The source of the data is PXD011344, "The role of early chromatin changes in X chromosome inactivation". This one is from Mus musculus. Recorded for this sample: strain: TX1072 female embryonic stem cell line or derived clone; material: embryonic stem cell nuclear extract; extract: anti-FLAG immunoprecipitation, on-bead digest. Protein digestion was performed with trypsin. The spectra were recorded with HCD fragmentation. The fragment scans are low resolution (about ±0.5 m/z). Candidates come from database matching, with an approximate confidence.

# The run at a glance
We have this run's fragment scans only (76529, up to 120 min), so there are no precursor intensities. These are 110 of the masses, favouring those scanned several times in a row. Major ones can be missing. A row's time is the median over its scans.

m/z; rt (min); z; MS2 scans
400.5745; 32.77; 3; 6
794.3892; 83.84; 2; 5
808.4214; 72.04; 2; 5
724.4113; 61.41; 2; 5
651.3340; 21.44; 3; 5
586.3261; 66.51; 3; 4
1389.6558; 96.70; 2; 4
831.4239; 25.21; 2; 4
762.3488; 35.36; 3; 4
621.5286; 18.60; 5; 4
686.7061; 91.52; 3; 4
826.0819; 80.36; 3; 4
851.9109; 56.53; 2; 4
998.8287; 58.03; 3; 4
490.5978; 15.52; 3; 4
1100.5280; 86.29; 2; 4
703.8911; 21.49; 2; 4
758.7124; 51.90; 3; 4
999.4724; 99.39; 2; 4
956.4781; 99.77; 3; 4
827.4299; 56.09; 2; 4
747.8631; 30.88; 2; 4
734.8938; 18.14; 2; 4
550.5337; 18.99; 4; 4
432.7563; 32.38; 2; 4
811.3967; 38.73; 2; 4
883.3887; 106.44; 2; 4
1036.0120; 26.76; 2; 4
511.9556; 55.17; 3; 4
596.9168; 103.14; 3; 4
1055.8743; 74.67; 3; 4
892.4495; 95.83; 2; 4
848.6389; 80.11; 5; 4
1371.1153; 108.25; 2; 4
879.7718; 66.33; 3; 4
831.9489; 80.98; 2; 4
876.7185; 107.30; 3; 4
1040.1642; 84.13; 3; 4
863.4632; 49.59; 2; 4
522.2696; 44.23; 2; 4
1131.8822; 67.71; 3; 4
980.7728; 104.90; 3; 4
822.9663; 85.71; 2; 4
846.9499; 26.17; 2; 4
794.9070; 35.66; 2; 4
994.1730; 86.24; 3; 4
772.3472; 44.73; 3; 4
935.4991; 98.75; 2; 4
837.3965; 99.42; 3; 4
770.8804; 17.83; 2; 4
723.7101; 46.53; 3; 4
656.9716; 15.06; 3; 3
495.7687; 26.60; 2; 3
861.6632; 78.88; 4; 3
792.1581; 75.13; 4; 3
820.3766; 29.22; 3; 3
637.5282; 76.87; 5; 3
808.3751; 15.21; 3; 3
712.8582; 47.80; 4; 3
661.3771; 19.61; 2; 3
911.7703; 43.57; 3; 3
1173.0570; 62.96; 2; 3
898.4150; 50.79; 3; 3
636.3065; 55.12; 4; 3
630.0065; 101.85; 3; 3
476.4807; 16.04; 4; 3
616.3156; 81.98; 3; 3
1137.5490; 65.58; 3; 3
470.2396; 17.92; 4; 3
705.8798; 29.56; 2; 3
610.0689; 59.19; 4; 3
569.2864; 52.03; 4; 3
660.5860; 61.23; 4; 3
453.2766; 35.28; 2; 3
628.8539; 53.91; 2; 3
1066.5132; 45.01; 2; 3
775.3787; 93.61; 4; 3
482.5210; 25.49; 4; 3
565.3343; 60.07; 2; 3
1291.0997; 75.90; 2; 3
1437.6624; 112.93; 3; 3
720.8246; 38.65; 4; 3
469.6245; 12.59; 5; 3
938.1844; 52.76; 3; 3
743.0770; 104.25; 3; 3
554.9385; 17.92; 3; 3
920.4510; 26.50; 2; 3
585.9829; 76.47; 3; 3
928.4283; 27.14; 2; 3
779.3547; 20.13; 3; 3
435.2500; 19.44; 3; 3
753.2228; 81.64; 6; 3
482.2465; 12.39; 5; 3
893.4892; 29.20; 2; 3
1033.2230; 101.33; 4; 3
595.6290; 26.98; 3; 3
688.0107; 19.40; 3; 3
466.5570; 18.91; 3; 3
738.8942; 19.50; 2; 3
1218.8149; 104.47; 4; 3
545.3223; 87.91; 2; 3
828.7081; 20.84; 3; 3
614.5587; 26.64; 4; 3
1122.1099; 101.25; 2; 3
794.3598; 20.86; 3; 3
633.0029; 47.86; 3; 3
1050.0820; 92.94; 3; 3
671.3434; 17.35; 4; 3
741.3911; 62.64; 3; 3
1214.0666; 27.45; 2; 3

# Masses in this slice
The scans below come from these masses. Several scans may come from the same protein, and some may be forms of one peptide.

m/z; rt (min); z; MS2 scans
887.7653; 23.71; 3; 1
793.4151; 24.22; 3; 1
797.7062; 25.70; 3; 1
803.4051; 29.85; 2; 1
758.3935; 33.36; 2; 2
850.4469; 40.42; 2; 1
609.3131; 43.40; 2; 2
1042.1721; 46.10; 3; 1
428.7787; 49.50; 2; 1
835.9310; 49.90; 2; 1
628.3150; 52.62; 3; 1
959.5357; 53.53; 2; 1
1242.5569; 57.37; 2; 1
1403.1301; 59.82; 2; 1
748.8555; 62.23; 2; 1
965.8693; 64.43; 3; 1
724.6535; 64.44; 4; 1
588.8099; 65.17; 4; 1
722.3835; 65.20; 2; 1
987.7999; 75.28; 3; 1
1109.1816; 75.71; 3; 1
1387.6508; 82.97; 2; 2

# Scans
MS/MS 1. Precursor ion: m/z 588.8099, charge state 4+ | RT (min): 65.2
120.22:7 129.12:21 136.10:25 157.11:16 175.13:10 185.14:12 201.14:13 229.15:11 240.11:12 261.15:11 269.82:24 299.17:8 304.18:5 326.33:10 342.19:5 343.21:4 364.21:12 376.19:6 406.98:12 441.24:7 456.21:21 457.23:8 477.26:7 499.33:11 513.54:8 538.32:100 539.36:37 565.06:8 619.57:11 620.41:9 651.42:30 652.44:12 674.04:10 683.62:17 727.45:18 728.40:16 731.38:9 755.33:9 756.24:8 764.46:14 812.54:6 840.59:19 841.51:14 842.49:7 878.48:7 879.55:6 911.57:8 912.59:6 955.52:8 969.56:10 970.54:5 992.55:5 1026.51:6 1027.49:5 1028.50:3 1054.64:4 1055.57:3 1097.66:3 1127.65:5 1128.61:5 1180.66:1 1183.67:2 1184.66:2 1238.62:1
Potential peptides:
1. LDLKAEGLEQQTDFLLPHER (0.99)
Protein: Zinc finger protein 318 (Znf318, Q99PP2)
Assigned peaks: imm F = 120.22, y1-H2O = 157.11, y1 = 175.13, a2 = 201.14, b2 = 229.15, y4^2+ = 269.82, y2 = 304.18, y5^2+ = 326.33, b3 = 342.19, b7^2+ = 364.21, y3 = 441.24, y7^2+ or y11-H2O^3+ = 456.21, y4 = 538.32, y4 iso1 = 539.36, y10-H2O^2+ = 619.57, y5 = 651.42, b7 = 727.45, y6 = 764.46, a8 = 812.54, b8 = 840.59, y7 = 911.57, b9 = 969.56, b9 iso1 = 970.54, y8 = 1026.51, y8 iso1 = 1027.49, b10 = 1097.66, y9 = 1127.65

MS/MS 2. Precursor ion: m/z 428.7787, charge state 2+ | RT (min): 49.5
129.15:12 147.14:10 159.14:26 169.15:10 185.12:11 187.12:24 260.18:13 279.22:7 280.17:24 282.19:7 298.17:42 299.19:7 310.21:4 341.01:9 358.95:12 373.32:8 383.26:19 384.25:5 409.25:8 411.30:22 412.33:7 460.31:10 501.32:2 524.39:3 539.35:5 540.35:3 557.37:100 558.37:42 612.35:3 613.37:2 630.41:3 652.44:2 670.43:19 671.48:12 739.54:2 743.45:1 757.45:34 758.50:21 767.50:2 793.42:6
Potential peptides:
1. VSIPSLIK (0.99)
Protein: Zinc finger protein 318 (Znf318, Q99PP2)
Assigned peaks: y1-H2O = 129.15, y1 = 147.14, a2 = 159.14, b2-H2O = 169.15, b2 = 187.12, y2 = 260.18, y5^2+ = 279.22, b3-H2O = 282.19, y3 = 373.32, y4 = 460.31, y5-H2O = 539.35, y5 = 557.37, y5 iso1 = 558.37, y6-H2O = 652.44, y6 = 670.43, y7-H2O = 739.54, y7 = 757.45, y7 iso1 = 758.50

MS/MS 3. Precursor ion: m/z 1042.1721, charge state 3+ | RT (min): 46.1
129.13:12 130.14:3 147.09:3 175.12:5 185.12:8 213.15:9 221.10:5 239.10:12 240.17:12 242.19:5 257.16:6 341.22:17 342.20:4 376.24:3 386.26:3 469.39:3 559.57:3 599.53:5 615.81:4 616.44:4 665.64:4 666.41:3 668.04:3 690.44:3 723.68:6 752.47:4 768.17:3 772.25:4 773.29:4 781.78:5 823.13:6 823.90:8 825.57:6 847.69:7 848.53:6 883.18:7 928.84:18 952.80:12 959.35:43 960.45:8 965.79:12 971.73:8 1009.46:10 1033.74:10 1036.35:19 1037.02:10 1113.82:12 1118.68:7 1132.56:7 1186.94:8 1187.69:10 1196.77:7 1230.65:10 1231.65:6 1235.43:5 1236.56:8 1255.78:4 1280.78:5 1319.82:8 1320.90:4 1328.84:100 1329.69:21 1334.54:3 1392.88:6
Potential peptides:
1. VLQKPSVFGSDSDDDETSVSESLQREAAK (0.90)
Protein: Nuclear speckle splicing regulatory protein 1 (Nsrp1, Q5NCR9)
Assigned peaks: y1-H2O = 129.13, y1 = 147.09, a2 = 185.12, b2 = 213.15, b3 = 341.22, b4 = 469.39, b7 = 752.47, y14^2+ = 768.17, y15^2+ = 825.57, y16^2+ = 883.18, y26^3+ = 928.84, y27-H2O^3+ or y27-NH3^3+ = 965.79, y27^3+ = 971.73, y28^3+ = 1009.46, parent-H2O^3+ = 1036.35, y21^2+ = 1113.82, y10 = 1118.68, y22^2+ = 1186.94, y23^2+ = 1236.56, y25-H2O^2+ = 1319.82, y25^2+ = 1328.84, y26^2+ = 1392.88

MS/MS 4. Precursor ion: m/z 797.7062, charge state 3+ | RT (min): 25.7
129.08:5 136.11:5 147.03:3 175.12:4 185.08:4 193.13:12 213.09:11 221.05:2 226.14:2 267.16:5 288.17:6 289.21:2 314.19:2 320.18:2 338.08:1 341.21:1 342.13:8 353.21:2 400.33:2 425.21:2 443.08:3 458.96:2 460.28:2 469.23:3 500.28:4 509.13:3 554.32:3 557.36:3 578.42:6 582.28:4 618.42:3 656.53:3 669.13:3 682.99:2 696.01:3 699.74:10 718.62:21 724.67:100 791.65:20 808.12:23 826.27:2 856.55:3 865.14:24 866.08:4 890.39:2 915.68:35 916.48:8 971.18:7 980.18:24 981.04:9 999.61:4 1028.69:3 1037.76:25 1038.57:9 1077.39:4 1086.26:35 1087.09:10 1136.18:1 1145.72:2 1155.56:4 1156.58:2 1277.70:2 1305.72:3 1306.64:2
Potential peptides:
1. GYPDETNSESRPPQQSCVLQR (0.99)
Protein: Nuclear speckle splicing regulatory protein 1 (Nsrp1, Q5NCR9)
Assigned peaks: imm Y = 136.11, y1 = 175.12, a2 = 193.13, b2 = 221.05, y10^2+ = 578.42, y5 = 618.42, y11^2+ = 656.53, y12^2+ = 699.74, y19^3+ = 724.67, parent-H2O^3+ = 791.65, y14^2+ = 808.12, y15^2+ = 865.14, y16^2+ = 915.68, y17^2+ = 980.18, y18^2+ = 1037.76, y19^2+ = 1086.26, y10 = 1155.56, y10 iso1 = 1156.58

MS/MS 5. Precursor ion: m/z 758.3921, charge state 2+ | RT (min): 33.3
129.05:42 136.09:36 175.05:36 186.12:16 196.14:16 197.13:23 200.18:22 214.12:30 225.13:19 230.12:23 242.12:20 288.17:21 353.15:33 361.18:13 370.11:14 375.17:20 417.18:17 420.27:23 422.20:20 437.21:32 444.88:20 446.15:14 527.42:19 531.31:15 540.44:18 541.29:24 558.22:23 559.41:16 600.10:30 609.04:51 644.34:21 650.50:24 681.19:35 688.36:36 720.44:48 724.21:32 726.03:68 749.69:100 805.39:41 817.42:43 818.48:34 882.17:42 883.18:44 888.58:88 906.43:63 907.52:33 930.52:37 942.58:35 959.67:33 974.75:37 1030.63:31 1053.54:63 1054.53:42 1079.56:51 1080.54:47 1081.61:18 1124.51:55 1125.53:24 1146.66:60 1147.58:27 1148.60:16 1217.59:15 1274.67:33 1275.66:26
Potential peptides:
1. QLQSEIENSAQLR (0.99)
Protein: Centriole and centriolar satellite protein OFD1 (Ofd1, Q80Z25)
Assigned peaks: y1 = 175.05, a2 = 214.12, b2-NH3 = 225.13, b2 = 242.12, y2 = 288.17, b3-NH3 = 353.15, b3 = 370.11, a5 = 558.22, y6 = 688.36, parent-H2O^2+ = 749.69, y7 = 817.42, y8 = 930.52, b8 = 942.58, y10 = 1146.66, y10 iso1 = 1147.58, y11 = 1274.67, y11 iso1 = 1275.66

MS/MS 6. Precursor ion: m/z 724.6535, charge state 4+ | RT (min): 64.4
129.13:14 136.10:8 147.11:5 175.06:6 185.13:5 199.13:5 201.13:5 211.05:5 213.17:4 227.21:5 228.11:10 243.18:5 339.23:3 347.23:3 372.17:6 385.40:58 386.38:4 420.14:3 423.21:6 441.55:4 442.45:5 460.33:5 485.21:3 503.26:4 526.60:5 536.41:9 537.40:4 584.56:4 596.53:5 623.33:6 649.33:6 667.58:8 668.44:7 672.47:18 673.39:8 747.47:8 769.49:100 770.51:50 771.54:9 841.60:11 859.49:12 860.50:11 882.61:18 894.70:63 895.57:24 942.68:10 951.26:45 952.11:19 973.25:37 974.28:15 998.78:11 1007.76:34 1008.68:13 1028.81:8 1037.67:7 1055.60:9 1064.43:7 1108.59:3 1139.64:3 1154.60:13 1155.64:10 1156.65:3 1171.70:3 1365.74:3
Potential peptides:
1. SSGTSTKPLPVVKESSSDLLLPPDIISK (0.99)
Protein: Zinc finger protein 318 (Znf318, Q99PP2)
Assigned peaks: y1-H2O = 129.13, b2 = 175.06, y3 = 347.23, y7^2+ = 385.40, b5 = 420.14, y4 = 460.33, b6-H2O = 503.26, b7 = 649.33, y6 = 672.47, y6 iso1 = 673.39, y7 = 769.49, y7 iso1 = 770.51, b9 = 859.49, y8 = 882.61, b18^2+ = 894.70, b19^2+ = 951.26, b20-H2O^2+ = 998.78, b20^2+ = 1007.76, b11-H2O = 1037.67, b11 = 1055.60, y10 = 1108.59, b12 = 1154.60, b12 iso1 = 1155.64

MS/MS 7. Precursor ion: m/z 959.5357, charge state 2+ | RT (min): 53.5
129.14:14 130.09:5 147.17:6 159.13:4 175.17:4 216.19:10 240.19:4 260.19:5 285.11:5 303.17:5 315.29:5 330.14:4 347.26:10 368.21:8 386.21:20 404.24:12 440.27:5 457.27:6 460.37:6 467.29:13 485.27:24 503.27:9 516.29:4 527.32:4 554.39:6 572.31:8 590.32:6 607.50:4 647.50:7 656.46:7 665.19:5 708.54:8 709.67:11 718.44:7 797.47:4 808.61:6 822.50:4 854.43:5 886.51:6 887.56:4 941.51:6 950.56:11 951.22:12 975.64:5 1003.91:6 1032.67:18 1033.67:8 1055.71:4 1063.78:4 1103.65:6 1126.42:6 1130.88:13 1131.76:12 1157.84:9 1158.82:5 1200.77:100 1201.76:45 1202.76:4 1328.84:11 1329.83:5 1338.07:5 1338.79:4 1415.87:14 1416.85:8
Potential peptides:
1. SGSATVSKPAPLNTFLSIK (0.99)
Protein: Zinc finger protein 318 (Znf318, Q99PP2)
Assigned peaks: y1-H2O = 129.14, y1 = 147.17, y2 = 260.19, b4-H2O = 285.11, b4 = 303.17, y3 = 347.26, b5-H2O = 386.21, b5 = 404.24, y4 = 460.37, b6-H2O = 485.27, b6 = 503.27, b7-H2O = 572.31, b7 = 590.32, y5 = 607.50, y12^2+ = 665.19, b8 = 718.44, b9-H2O = 797.47, y15^2+ = 808.61, y7 = 822.50, b10 = 886.51, parent-H2O^2+ = 950.56, y9 = 1032.67, y9 iso1 = 1033.67, y10 = 1103.65, y11 = 1200.77, y11 iso1 = 1201.76, y12 = 1328.84, y12 iso1 = 1329.83, y13 = 1415.87, y13 iso1 = 1416.85

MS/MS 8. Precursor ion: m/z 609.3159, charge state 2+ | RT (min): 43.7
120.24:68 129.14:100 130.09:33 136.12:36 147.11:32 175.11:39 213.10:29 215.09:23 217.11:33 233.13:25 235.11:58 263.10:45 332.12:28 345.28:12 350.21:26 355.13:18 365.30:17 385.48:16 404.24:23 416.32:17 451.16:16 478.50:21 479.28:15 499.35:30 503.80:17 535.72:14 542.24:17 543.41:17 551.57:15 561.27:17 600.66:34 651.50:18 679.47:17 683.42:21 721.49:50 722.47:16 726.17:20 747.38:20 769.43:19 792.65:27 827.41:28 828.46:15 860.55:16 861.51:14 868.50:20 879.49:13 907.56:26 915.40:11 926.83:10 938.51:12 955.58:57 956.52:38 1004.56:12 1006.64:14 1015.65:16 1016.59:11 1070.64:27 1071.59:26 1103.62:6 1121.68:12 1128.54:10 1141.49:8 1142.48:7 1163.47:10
Potential peptides:
1. FDSFLGFKEK (0.99)
Protein: Zinc finger protein 318 (Znf318, Q99PP2)
Assigned peaks: y1-H2O = 129.14, y1 = 147.11, a2 = 235.11, b2 = 263.10, b3-H2O = 332.12, b3 = 350.21, y3 = 404.24, y8^2+ = 478.50, parent-H2O^2+ = 600.66, y6 = 721.49, y6 iso1 = 722.47, y7 = 868.50, y8-NH3 = 938.51, y8 = 955.58, y8 iso1 = 956.52, y9 = 1070.64

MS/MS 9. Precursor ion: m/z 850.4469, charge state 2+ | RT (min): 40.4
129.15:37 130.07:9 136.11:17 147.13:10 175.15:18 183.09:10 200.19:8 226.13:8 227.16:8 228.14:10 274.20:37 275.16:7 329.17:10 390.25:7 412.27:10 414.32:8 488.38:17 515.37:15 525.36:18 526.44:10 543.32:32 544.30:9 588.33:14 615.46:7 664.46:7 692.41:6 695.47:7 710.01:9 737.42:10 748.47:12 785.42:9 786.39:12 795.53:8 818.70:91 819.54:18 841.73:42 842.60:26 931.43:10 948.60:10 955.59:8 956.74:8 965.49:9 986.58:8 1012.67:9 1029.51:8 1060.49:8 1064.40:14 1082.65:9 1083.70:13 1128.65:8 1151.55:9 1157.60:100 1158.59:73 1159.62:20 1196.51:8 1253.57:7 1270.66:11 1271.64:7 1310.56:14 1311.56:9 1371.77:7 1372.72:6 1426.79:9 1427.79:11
Potential peptides:
1. KAETLPEVEAELSQR (0.99)
Protein: MKIAA0897 protein (Ppfia4, Q69ZW5)
Assigned peaks: y1 = 175.15, b2-NH3 = 183.09, b2 = 200.19, b3 = 329.17, y3 = 390.25, b4-H2O = 412.27, a5 = 515.37, b5-H2O = 525.36, b5 = 543.32, b5 iso1 = 544.30, y5-NH3 = 615.46, y14^2+ = 786.39, parent-H2O^2+ = 841.73, y8 = 931.43, y9 = 1060.49, y10 = 1157.60, y10 iso1 = 1158.59, y11-NH3 = 1253.57, y11 = 1270.66, y11 iso1 = 1271.64, b12 = 1310.56, b12 iso1 = 1311.56, y12 = 1371.77, y12 iso1 = 1372.72

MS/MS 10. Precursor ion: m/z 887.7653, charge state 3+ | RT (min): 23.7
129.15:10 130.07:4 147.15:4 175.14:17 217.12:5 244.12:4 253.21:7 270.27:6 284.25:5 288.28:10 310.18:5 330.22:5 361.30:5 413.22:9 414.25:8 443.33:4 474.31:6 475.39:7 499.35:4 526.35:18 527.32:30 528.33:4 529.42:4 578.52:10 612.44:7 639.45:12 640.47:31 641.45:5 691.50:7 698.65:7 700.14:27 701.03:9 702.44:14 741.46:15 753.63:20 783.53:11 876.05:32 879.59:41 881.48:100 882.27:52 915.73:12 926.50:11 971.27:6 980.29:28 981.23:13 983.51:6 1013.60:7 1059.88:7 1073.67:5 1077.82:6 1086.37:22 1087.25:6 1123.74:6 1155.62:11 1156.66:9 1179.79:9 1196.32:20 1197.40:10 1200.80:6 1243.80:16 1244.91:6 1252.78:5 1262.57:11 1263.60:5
Potential peptides:
1. LRGYPDETNSESRPPQQSCVLQR picked at isotope +1 (0.50)
2. LRGYPDETNSESRPPQQSCVLQ(deam)R (0.15)
3. LRGYPDETNSESRPPQ(deam)QSCVLQR (0.10)
4. LRGYPDETNSESRPPQQ(deam)SCVLQR (0.10)
Protein: Nuclear speckle splicing regulatory protein 1 (Nsrp1, Q5NCR9)
Assigned peaks (best match): y1 = 175.14, b2-NH3 = 253.21, b2 = 270.27, y10^2+ = 578.52, y12^2+ = 700.14, b6 = 702.44, b13^2+ = 753.63, parent-H2O^3+ = 881.48, y16^2+ = 915.73, y17^2+ = 980.29, b19^2+ = 1073.67, y19^2+ = 1086.37, y10 = 1155.62, y10 iso1 = 1156.66, b21^2+ = 1179.79, y21^2+ = 1196.32, b22^2+ = 1243.80, b11 = 1262.57, b11 iso1 = 1263.60

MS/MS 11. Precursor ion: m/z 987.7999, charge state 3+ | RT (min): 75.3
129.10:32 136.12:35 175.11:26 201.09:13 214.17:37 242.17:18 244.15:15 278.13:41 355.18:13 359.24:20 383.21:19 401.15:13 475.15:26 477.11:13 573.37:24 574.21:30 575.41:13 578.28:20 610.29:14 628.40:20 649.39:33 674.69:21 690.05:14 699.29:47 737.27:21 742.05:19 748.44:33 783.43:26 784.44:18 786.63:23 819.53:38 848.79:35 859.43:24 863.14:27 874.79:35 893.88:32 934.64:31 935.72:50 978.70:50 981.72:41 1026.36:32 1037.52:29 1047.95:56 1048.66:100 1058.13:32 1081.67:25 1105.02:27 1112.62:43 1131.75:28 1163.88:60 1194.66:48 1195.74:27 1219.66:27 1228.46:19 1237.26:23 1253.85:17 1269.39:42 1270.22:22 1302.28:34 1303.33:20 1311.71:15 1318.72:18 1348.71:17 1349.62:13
Potential peptides:
1. TEQFEAEGLHPAGDMPGIDFAVATQSSR (0.90)
Protein: Centriole and centriolar satellite protein OFD1 (Ofd1, Q80Z25)
Assigned peaks: y1 = 175.11, y2-H2O = 244.15, b3 = 359.24, y4 = 477.11, y5 = 578.28, y6 = 649.39, b14^2+ = 742.05, y7 = 748.44, y8 = 819.53, y10 = 1081.67, y23^2+ = 1163.88, y11 = 1194.66, y11 iso1 = 1195.74, y24-H2O^2+ = 1219.66, y24^2+ = 1228.46, y25^2+ = 1302.28, y13 = 1348.71

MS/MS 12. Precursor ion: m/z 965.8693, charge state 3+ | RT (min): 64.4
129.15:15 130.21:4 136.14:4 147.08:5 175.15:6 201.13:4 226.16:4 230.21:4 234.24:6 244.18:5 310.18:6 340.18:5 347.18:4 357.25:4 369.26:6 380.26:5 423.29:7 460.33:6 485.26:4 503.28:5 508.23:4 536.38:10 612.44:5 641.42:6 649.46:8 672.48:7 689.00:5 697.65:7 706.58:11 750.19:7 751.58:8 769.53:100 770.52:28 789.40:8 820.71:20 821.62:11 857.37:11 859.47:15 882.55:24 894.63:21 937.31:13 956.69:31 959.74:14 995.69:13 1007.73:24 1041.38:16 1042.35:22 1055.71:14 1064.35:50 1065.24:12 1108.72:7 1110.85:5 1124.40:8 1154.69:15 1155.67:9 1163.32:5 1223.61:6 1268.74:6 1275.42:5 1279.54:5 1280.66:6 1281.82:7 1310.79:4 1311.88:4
Same neutral mass as scan 6, at another charge and at about the same time. Recurring here: that scan's b18^2+, b20^2+, y3, y4, y6, y7, y8 and y10.
Potential peptides:
1. SSGTSTKPLPVVKESSSDLLLPPDIISK (0.99)
Protein: Zinc finger protein 318 (Znf318, Q99PP2)
Assigned peaks: y1-H2O = 129.15, b2 = 175.15, y2 = 234.24, y3 = 347.18, y4 = 460.33, b6-H2O = 503.28, y11^2+ = 612.44, b7 = 649.46, y6 = 672.48, b14^2+ = 706.58, y7-H2O = 751.58, y7 = 769.53, y7 iso1 = 770.52, b9 = 859.47, y8 = 882.55, b18^2+ = 894.63, y27^3+ = 937.31, b10 = 956.69, y9 = 995.69, b20^2+ = 1007.73, b11 = 1055.71, b21^2+ = 1064.35, y10 = 1108.72, y21^2+ = 1124.40, b12 = 1154.69, b12 iso1 = 1155.67, y11 = 1223.61, b25^2+ = 1275.42, y12 = 1310.79

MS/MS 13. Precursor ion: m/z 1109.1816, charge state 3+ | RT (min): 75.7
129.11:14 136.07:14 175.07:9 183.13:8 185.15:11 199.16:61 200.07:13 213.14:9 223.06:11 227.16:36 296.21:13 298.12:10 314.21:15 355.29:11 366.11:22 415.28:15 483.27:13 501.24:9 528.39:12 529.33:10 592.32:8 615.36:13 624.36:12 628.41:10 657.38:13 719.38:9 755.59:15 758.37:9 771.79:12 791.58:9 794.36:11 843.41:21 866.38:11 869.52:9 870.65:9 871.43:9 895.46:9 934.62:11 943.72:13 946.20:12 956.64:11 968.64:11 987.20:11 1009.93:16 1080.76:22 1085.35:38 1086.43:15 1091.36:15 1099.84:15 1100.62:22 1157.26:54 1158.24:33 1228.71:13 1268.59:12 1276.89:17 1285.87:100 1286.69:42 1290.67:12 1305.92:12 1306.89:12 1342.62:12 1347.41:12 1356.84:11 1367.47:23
Potential peptides:
1. LISYDYPSAVQSQTGEQDEQELWELHMK picked at isotope +1 (0.50)
2. LISYDYPSAVQSQTGEQ(deam)DEQELWELHMK (0.15)
3. LISYDYPSAVQ(deam)SQTGEQDEQELWELHMK (0.10)
4. LISYDYPSAVQSQ(deam)TGEQDEQELWELHMK (0.10)
Protein: Centriole and centriolar satellite protein OFD1 (Ofd1, Q80Z25)
Assigned peaks (best match): y1-H2O = 129.11, imm Y = 136.07, a2 = 199.16, b2 = 227.16, b3-H2O = 296.21, b3 = 314.21, y3 = 415.28, y4 = 528.39, b5 = 592.32, y5 = 657.38, y6 = 843.41, b16^2+ = 870.65, b17^2+ = 934.62, y7 = 956.64, y8 = 1085.35, y8 iso1 = 1086.43, y22^2+ = 1285.87, y10 = 1342.62, y23^2+ = 1367.47

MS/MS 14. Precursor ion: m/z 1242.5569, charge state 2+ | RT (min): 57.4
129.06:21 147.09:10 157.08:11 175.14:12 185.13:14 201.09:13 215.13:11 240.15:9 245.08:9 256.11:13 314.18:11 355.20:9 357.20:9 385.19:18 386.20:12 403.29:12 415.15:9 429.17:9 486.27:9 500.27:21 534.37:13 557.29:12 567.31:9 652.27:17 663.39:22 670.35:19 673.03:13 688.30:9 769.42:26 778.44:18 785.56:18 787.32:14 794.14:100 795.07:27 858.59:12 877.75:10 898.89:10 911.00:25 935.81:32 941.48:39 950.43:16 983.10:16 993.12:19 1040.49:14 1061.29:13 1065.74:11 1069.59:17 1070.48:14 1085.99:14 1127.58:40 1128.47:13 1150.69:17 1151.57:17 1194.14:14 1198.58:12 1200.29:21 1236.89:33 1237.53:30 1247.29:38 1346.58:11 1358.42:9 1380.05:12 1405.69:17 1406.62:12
Potential peptides:
1. ALAEDSTVYEYDSVYDEMQKK (0.99)
Protein: Nuclear speckle splicing regulatory protein 1 (Nsrp1, Q5NCR9)
Assigned peaks: y1 = 147.09, a2 = 157.08, b2 = 185.13, b3 = 256.11, a4 = 357.20, b4 = 385.19, y3 = 403.29, b5 = 500.27, y4 = 534.37, y5 = 663.39, b7-H2O = 670.35, b7 = 688.30, b8-H2O = 769.42, y6 = 778.44, b8 = 787.32, y14^2+ = 898.89, y7 = 941.48, b9 = 950.43, y16^2+ = 993.12, y8 = 1040.49, y9 = 1127.58, y9 iso1 = 1128.47, y19^2+ = 1150.69, y11 = 1405.69, y11 iso1 = 1406.62

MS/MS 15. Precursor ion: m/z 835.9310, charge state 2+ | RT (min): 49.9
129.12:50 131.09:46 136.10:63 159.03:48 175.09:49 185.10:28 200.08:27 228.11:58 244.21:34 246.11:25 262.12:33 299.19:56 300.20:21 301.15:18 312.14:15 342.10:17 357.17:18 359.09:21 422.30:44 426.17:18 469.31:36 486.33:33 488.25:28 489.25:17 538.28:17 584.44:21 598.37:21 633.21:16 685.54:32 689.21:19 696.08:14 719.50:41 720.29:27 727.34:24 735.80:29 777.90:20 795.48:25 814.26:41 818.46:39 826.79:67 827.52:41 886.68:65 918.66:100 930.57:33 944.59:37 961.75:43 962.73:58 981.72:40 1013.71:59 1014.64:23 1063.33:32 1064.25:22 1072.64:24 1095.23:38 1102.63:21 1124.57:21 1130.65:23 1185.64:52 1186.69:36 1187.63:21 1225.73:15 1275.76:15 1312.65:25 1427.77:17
Potential peptides:
1. SRDSTYSFLQPLTR (0.99)
Protein: Zinc finger protein 318 (Znf318, Q99PP2)
Assigned peaks: imm Y = 136.10, y1 = 175.09, b2 = 244.21, b3-NH3 = 342.10, b3 = 359.09, y4 = 486.33, y6 = 727.34, parent-H2O^2+ = 826.79, b8 = 944.59, y8 = 961.75, y9 = 1124.57, b10 = 1185.64, b10 iso1 = 1186.69, y10 = 1225.73, y11 = 1312.65, y12 = 1427.77

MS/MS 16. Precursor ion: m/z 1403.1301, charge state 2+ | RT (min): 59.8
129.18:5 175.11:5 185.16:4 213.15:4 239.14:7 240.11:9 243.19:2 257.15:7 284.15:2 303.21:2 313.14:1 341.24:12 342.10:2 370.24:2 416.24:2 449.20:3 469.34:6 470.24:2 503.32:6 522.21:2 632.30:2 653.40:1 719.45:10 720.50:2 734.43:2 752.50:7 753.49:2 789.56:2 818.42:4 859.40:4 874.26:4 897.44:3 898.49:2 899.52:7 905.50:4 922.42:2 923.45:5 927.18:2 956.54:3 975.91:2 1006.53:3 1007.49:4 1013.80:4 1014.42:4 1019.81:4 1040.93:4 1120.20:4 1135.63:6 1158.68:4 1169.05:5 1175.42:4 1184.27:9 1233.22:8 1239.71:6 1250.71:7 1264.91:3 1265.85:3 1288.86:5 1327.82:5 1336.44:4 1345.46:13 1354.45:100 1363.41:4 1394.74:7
Relative to scan 3, the neutral mass is about 319.25 Da lighter. Shared peaks include scan 3's b2, b3, b4 and b7. Moved by the same mass, divided by the ion's charge: that scan's y25^2+ to 1169.05 (y21^2+ here), y26^2+ to 1233.22 (y22^2+ here).
Potential peptides:
1. VLQKPSVFGSDS(ph)DDDETSVSESLQR (0.85)
2. VLQKPSVFGS(ph)DSDDDETSVSESLQR (0.05)
Too few site-determining ions to place the modification firmly.
Protein: Nuclear speckle splicing regulatory protein 1 (Nsrp1, Q5NCR9)
Assigned peaks (best match): y1 = 175.11, a2 = 185.16, b2 = 213.15, y2 = 303.21, b3 = 341.24, y3 = 416.24, b4 = 469.34, b4 iso1 = 470.24, y4 = 503.32, y5 = 632.30, b6 = 653.40, y6 = 719.45, y6 iso1 = 720.50, b7 = 752.50, b7 iso1 = 753.49, y7 = 818.42, b8 = 899.52, y8 = 905.50, b9 = 956.54, y9 = 1006.53, y10 = 1135.63, b11 = 1158.68, y21^2+ = 1169.05, y22-H3PO4^2+ = 1184.27, y22^2+ = 1233.22, y11 = 1250.71, parent-H3PO4^2+ = 1354.45

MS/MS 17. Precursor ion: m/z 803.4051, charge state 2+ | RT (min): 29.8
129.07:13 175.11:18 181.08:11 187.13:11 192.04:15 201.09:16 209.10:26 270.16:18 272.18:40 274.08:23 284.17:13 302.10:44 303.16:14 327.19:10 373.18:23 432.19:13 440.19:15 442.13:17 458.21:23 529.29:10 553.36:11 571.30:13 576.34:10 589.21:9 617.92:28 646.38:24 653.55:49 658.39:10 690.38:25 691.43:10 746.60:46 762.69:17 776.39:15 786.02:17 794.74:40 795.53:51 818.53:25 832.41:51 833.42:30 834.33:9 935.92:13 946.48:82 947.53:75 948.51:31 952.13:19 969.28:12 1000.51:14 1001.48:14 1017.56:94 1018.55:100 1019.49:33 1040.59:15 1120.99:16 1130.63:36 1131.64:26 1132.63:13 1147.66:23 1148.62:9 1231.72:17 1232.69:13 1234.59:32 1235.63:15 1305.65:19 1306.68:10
Potential peptides:
1. LSSSTLANGESSSLPR (0.99)
Protein: Zinc finger protein 318 (Znf318, Q99PP2)
Assigned peaks: y1 = 175.11, b2 = 201.09, b3-H2O = 270.16, y2 = 272.18, b5-H2O = 458.21, b6-H2O = 571.30, b6 = 589.21, y6 = 646.38, parent-H2O^2+ = 794.74, y8 = 832.41, y8 iso1 = 833.42, y9 = 946.48, y10-NH3 = 1000.51, y10 = 1017.56, y11 = 1130.63, y11 iso1 = 1131.64, y12 = 1231.72, y12 iso1 = 1232.69

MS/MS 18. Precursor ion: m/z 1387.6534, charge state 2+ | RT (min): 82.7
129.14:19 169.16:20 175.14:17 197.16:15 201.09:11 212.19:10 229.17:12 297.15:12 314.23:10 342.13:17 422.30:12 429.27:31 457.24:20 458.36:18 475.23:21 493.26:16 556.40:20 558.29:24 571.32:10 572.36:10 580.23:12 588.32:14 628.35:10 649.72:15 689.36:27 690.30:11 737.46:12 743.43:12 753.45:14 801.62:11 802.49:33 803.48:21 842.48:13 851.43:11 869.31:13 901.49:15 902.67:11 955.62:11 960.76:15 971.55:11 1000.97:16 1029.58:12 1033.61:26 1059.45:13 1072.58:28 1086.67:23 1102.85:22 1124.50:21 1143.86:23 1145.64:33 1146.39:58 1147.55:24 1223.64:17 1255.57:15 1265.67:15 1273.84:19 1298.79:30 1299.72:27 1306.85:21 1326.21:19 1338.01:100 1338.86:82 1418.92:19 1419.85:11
Potential peptides:
1. VPPYVNTATEASSPESDFEFIASSTK (0.90)
Protein: Centriole and centriolar satellite protein OFD1 (Ofd1, Q80Z25)
Assigned peaks: y1-H2O = 129.14, a2 = 169.16, b2 = 197.16, y4 = 422.30, a4 = 429.27, b4 = 457.24, y5-H2O = 475.23, y5 = 493.26, b5 = 556.40, y6-H2O = 588.32, a7 = 743.43, y7 or b7-H2O = 753.45, b8 = 842.48, y9 = 1029.58, b10 = 1072.58, b11 = 1143.86, y25^2+ = 1338.01

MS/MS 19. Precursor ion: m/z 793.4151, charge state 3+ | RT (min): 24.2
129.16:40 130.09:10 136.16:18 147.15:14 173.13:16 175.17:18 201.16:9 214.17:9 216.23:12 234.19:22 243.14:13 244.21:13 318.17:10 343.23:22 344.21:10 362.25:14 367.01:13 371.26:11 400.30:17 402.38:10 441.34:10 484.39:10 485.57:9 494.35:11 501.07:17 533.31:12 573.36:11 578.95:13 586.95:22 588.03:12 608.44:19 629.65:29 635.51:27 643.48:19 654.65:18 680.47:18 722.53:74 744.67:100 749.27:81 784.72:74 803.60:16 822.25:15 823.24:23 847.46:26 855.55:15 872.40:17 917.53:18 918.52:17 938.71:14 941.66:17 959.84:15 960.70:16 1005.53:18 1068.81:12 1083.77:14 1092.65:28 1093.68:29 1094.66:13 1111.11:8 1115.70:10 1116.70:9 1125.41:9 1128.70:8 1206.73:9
Potential peptides:
1. SRGVSQEKDGQISSAIVSSVQSK picked at isotope +1 (0.98)
Protein: Splicing factor, suppressor of white-apricot homolog (Sfswap, Q3USH5)
Assigned peaks: y1-H2O = 129.16, y1 = 147.15, a2 or y2-H2O = 216.23, y2 = 234.19, b2 = 244.21, y6^2+ = 318.17, y3 = 362.25, b4 = 400.30, b9^2+ = 494.35, b11^2+ = 586.95, y6 = 635.51, b12^2+ = 643.48, y8 = 847.46, b8-NH3 = 855.55, b8 = 872.40, y10 = 1005.53, y11 = 1092.65

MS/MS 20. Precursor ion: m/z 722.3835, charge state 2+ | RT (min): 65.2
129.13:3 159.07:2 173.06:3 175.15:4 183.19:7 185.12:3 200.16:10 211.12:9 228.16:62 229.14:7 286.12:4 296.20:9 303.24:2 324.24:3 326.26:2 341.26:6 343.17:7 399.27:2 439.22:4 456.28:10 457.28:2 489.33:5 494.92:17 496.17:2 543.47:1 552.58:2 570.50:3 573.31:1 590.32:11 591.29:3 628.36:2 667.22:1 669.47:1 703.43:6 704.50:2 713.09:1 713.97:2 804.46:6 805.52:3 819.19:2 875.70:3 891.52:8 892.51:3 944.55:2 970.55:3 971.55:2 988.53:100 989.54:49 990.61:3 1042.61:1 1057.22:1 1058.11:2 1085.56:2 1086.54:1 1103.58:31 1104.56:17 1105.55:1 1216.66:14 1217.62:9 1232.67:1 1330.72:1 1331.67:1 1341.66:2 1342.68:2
Potential peptides:
1. NILLTIGSY(ph)KNK (0.45)
2. NILLT(ph)IGSYKNK (0.25)
3. NILLTIGS(ph)YKNK (0.15)
Too few site-determining ions to place the modification firmly.
Protein: Multifunctional protein CAD (Cad, B2RQC6)
Assigned peaks (best match): y1-H2O = 129.13, a2 = 200.16, b2-NH3 = 211.12, b2 = 228.16, b3-NH3 = 324.24, b3 = 341.26, y9 = 1103.58, y9 iso1 = 1104.56, y10 = 1216.66, y10 iso1 = 1217.62

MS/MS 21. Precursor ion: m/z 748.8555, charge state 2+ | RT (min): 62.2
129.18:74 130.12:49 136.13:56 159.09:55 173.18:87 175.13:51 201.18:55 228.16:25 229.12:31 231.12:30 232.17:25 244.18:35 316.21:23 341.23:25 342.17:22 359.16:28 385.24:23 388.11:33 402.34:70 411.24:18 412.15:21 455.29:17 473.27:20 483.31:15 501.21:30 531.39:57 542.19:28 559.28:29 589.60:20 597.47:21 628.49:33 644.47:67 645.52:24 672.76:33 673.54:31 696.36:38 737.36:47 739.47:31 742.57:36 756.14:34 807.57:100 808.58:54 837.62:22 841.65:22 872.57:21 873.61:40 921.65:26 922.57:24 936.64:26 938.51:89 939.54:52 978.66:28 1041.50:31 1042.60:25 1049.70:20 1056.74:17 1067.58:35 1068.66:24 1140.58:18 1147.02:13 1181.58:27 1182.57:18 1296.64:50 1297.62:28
Potential peptides:
1. SLDNEMYLEGLGR (0.99)
Protein: Centriole and centriolar satellite protein OFD1 (Ofd1, Q80Z25)
Assigned peaks: imm Y = 136.13, a2 = 173.18, y1 = 175.13, b2 = 201.18, y2 = 232.17, b3 = 316.21, y4-NH3 = 385.24, y4 = 402.34, b4-H2O = 412.15, y5 = 531.39, b5-NH3 = 542.19, b5 = 559.28, y6 = 644.47, y6 iso1 = 645.52, y7 = 807.57, y7 iso1 = 808.58, y8 = 938.51, y8 iso1 = 939.54, y9 = 1067.58, y9 iso1 = 1068.66, y10 = 1181.58, y10 iso1 = 1182.57, y11 = 1296.64, y11 iso1 = 1297.62

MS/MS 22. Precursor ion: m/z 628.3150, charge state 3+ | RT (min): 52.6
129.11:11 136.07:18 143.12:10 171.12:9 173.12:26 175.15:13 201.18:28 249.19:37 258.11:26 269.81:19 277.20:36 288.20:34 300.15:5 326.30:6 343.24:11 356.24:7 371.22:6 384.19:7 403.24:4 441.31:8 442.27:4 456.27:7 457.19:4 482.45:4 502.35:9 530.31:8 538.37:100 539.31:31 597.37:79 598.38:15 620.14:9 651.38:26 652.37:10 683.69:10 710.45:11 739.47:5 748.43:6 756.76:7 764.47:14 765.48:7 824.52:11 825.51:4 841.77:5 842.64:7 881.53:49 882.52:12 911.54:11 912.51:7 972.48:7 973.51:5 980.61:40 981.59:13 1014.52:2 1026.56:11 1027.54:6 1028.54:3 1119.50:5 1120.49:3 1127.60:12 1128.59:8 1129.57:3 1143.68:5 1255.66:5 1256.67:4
Against scan 1, this peptide measures about 469.29 Da lighter. The peaks in common include scan 1's y4, y4^2+, y5, y5^2+, y6, y7, y8 and y9. Moved by the same mass: scan 1's b7 to 258.11 (b3 here), b8 to 371.22 (b4 here).
Potential peptides:
1. AEGLEQQTDFLLPHER (0.99)
Protein: Zinc finger protein 318 (Znf318, Q99PP2)
Assigned peaks: a2 = 173.12, y1 = 175.15, b2 = 201.18, b3 = 258.11, y4^2+ = 269.81, y5^2+ = 326.30, a4 or y8^3+ = 343.24, b4 = 371.22, y3 = 441.31, y4 = 538.37, y4 iso1 = 539.31, y5 = 651.38, y5 iso1 = 652.37, y12^2+ = 756.76, y6 = 764.47, y6 iso1 = 765.48, y7 = 911.54, y7 iso1 = 912.51, b9 = 972.48, b9 iso1 = 973.51, y8 = 1026.56, y8 iso1 = 1027.54, b10 = 1119.50, b10 iso1 = 1120.49, y9 = 1127.60, y9 iso1 = 1128.59, y10 = 1255.66, y10 iso1 = 1256.67

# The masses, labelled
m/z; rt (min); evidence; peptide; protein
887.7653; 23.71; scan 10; LRGYPDETNSESRPPQQSCVLQR picked at isotope +1 (modification uncertain); Nsrp1
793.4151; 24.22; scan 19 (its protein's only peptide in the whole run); SRGVSQEKDGQISSAIVSSVQSK picked at isotope +1; Sfswap (rests on one peptide)
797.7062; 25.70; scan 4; GYPDETNSESRPPQQSCVLQR; Nsrp1
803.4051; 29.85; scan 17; LSSSTLANGESSSLPR; Znf318
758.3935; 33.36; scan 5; QLQSEIENSAQLR; Ofd1
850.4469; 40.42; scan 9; KAETLPEVEAELSQR; Ppfia4
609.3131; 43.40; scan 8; FDSFLGFKEK; Znf318
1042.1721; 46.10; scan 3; VLQKPSVFGSDSDDDETSVSESLQREAAK; Nsrp1
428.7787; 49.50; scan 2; VSIPSLIK; Znf318
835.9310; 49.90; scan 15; SRDSTYSFLQPLTR; Znf318
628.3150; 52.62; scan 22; AEGLEQQTDFLLPHER; Znf318
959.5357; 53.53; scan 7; SGSATVSKPAPLNTFLSIK; Znf318
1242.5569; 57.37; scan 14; ALAEDSTVYEYDSVYDEMQKK; Nsrp1
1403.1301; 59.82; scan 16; VLQKPSVFGSDS(ph)DDDETSVSESLQR (site uncertain); Nsrp1
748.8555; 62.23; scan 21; SLDNEMYLEGLGR; Ofd1
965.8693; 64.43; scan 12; SSGTSTKPLPVVKESSSDLLLPPDIISK; Znf318
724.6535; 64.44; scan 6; SSGTSTKPLPVVKESSSDLLLPPDIISK; Znf318
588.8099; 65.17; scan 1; LDLKAEGLEQQTDFLLPHER; Znf318
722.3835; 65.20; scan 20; NILLTIGSY(ph)KNK (site uncertain); Cad
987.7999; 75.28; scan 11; TEQFEAEGLHPAGDMPGIDFAVATQSSR; Ofd1
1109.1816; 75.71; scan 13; LISYDYPSAVQSQTGEQDEQELWELHMK picked at isotope +1 (modification uncertain); Ofd1
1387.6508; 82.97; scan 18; VPPYVNTATEASSPESDFEFIASSTK; Ofd1

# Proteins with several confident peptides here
- Scans 1, 2, 6, 7, 8, 12, 15, 17 and 22: 8 peptides of Zinc finger protein 318 (Znf318, Q99PP2). These scans cover residues 500-529, 888-895, 1387-1433, 1618-1633 and 1693-1706 of its 2237 residues.
- Scans 3, 4, 10, 14 and 16: 5 peptides of Nuclear speckle splicing regulatory protein 1 (Nsrp1, Q5NCR9). These scans cover residues 22-50, 64-84 and 213-235 of its 542 residues.
- Scans 5, 11, 13, 18 and 21: 5 peptides of Centriole and centriolar satellite protein OFD1 (Ofd1, Q80Z25). These scans cover residues 510-522, 608-633, 747-759 and 844-899 of its 1017 residues.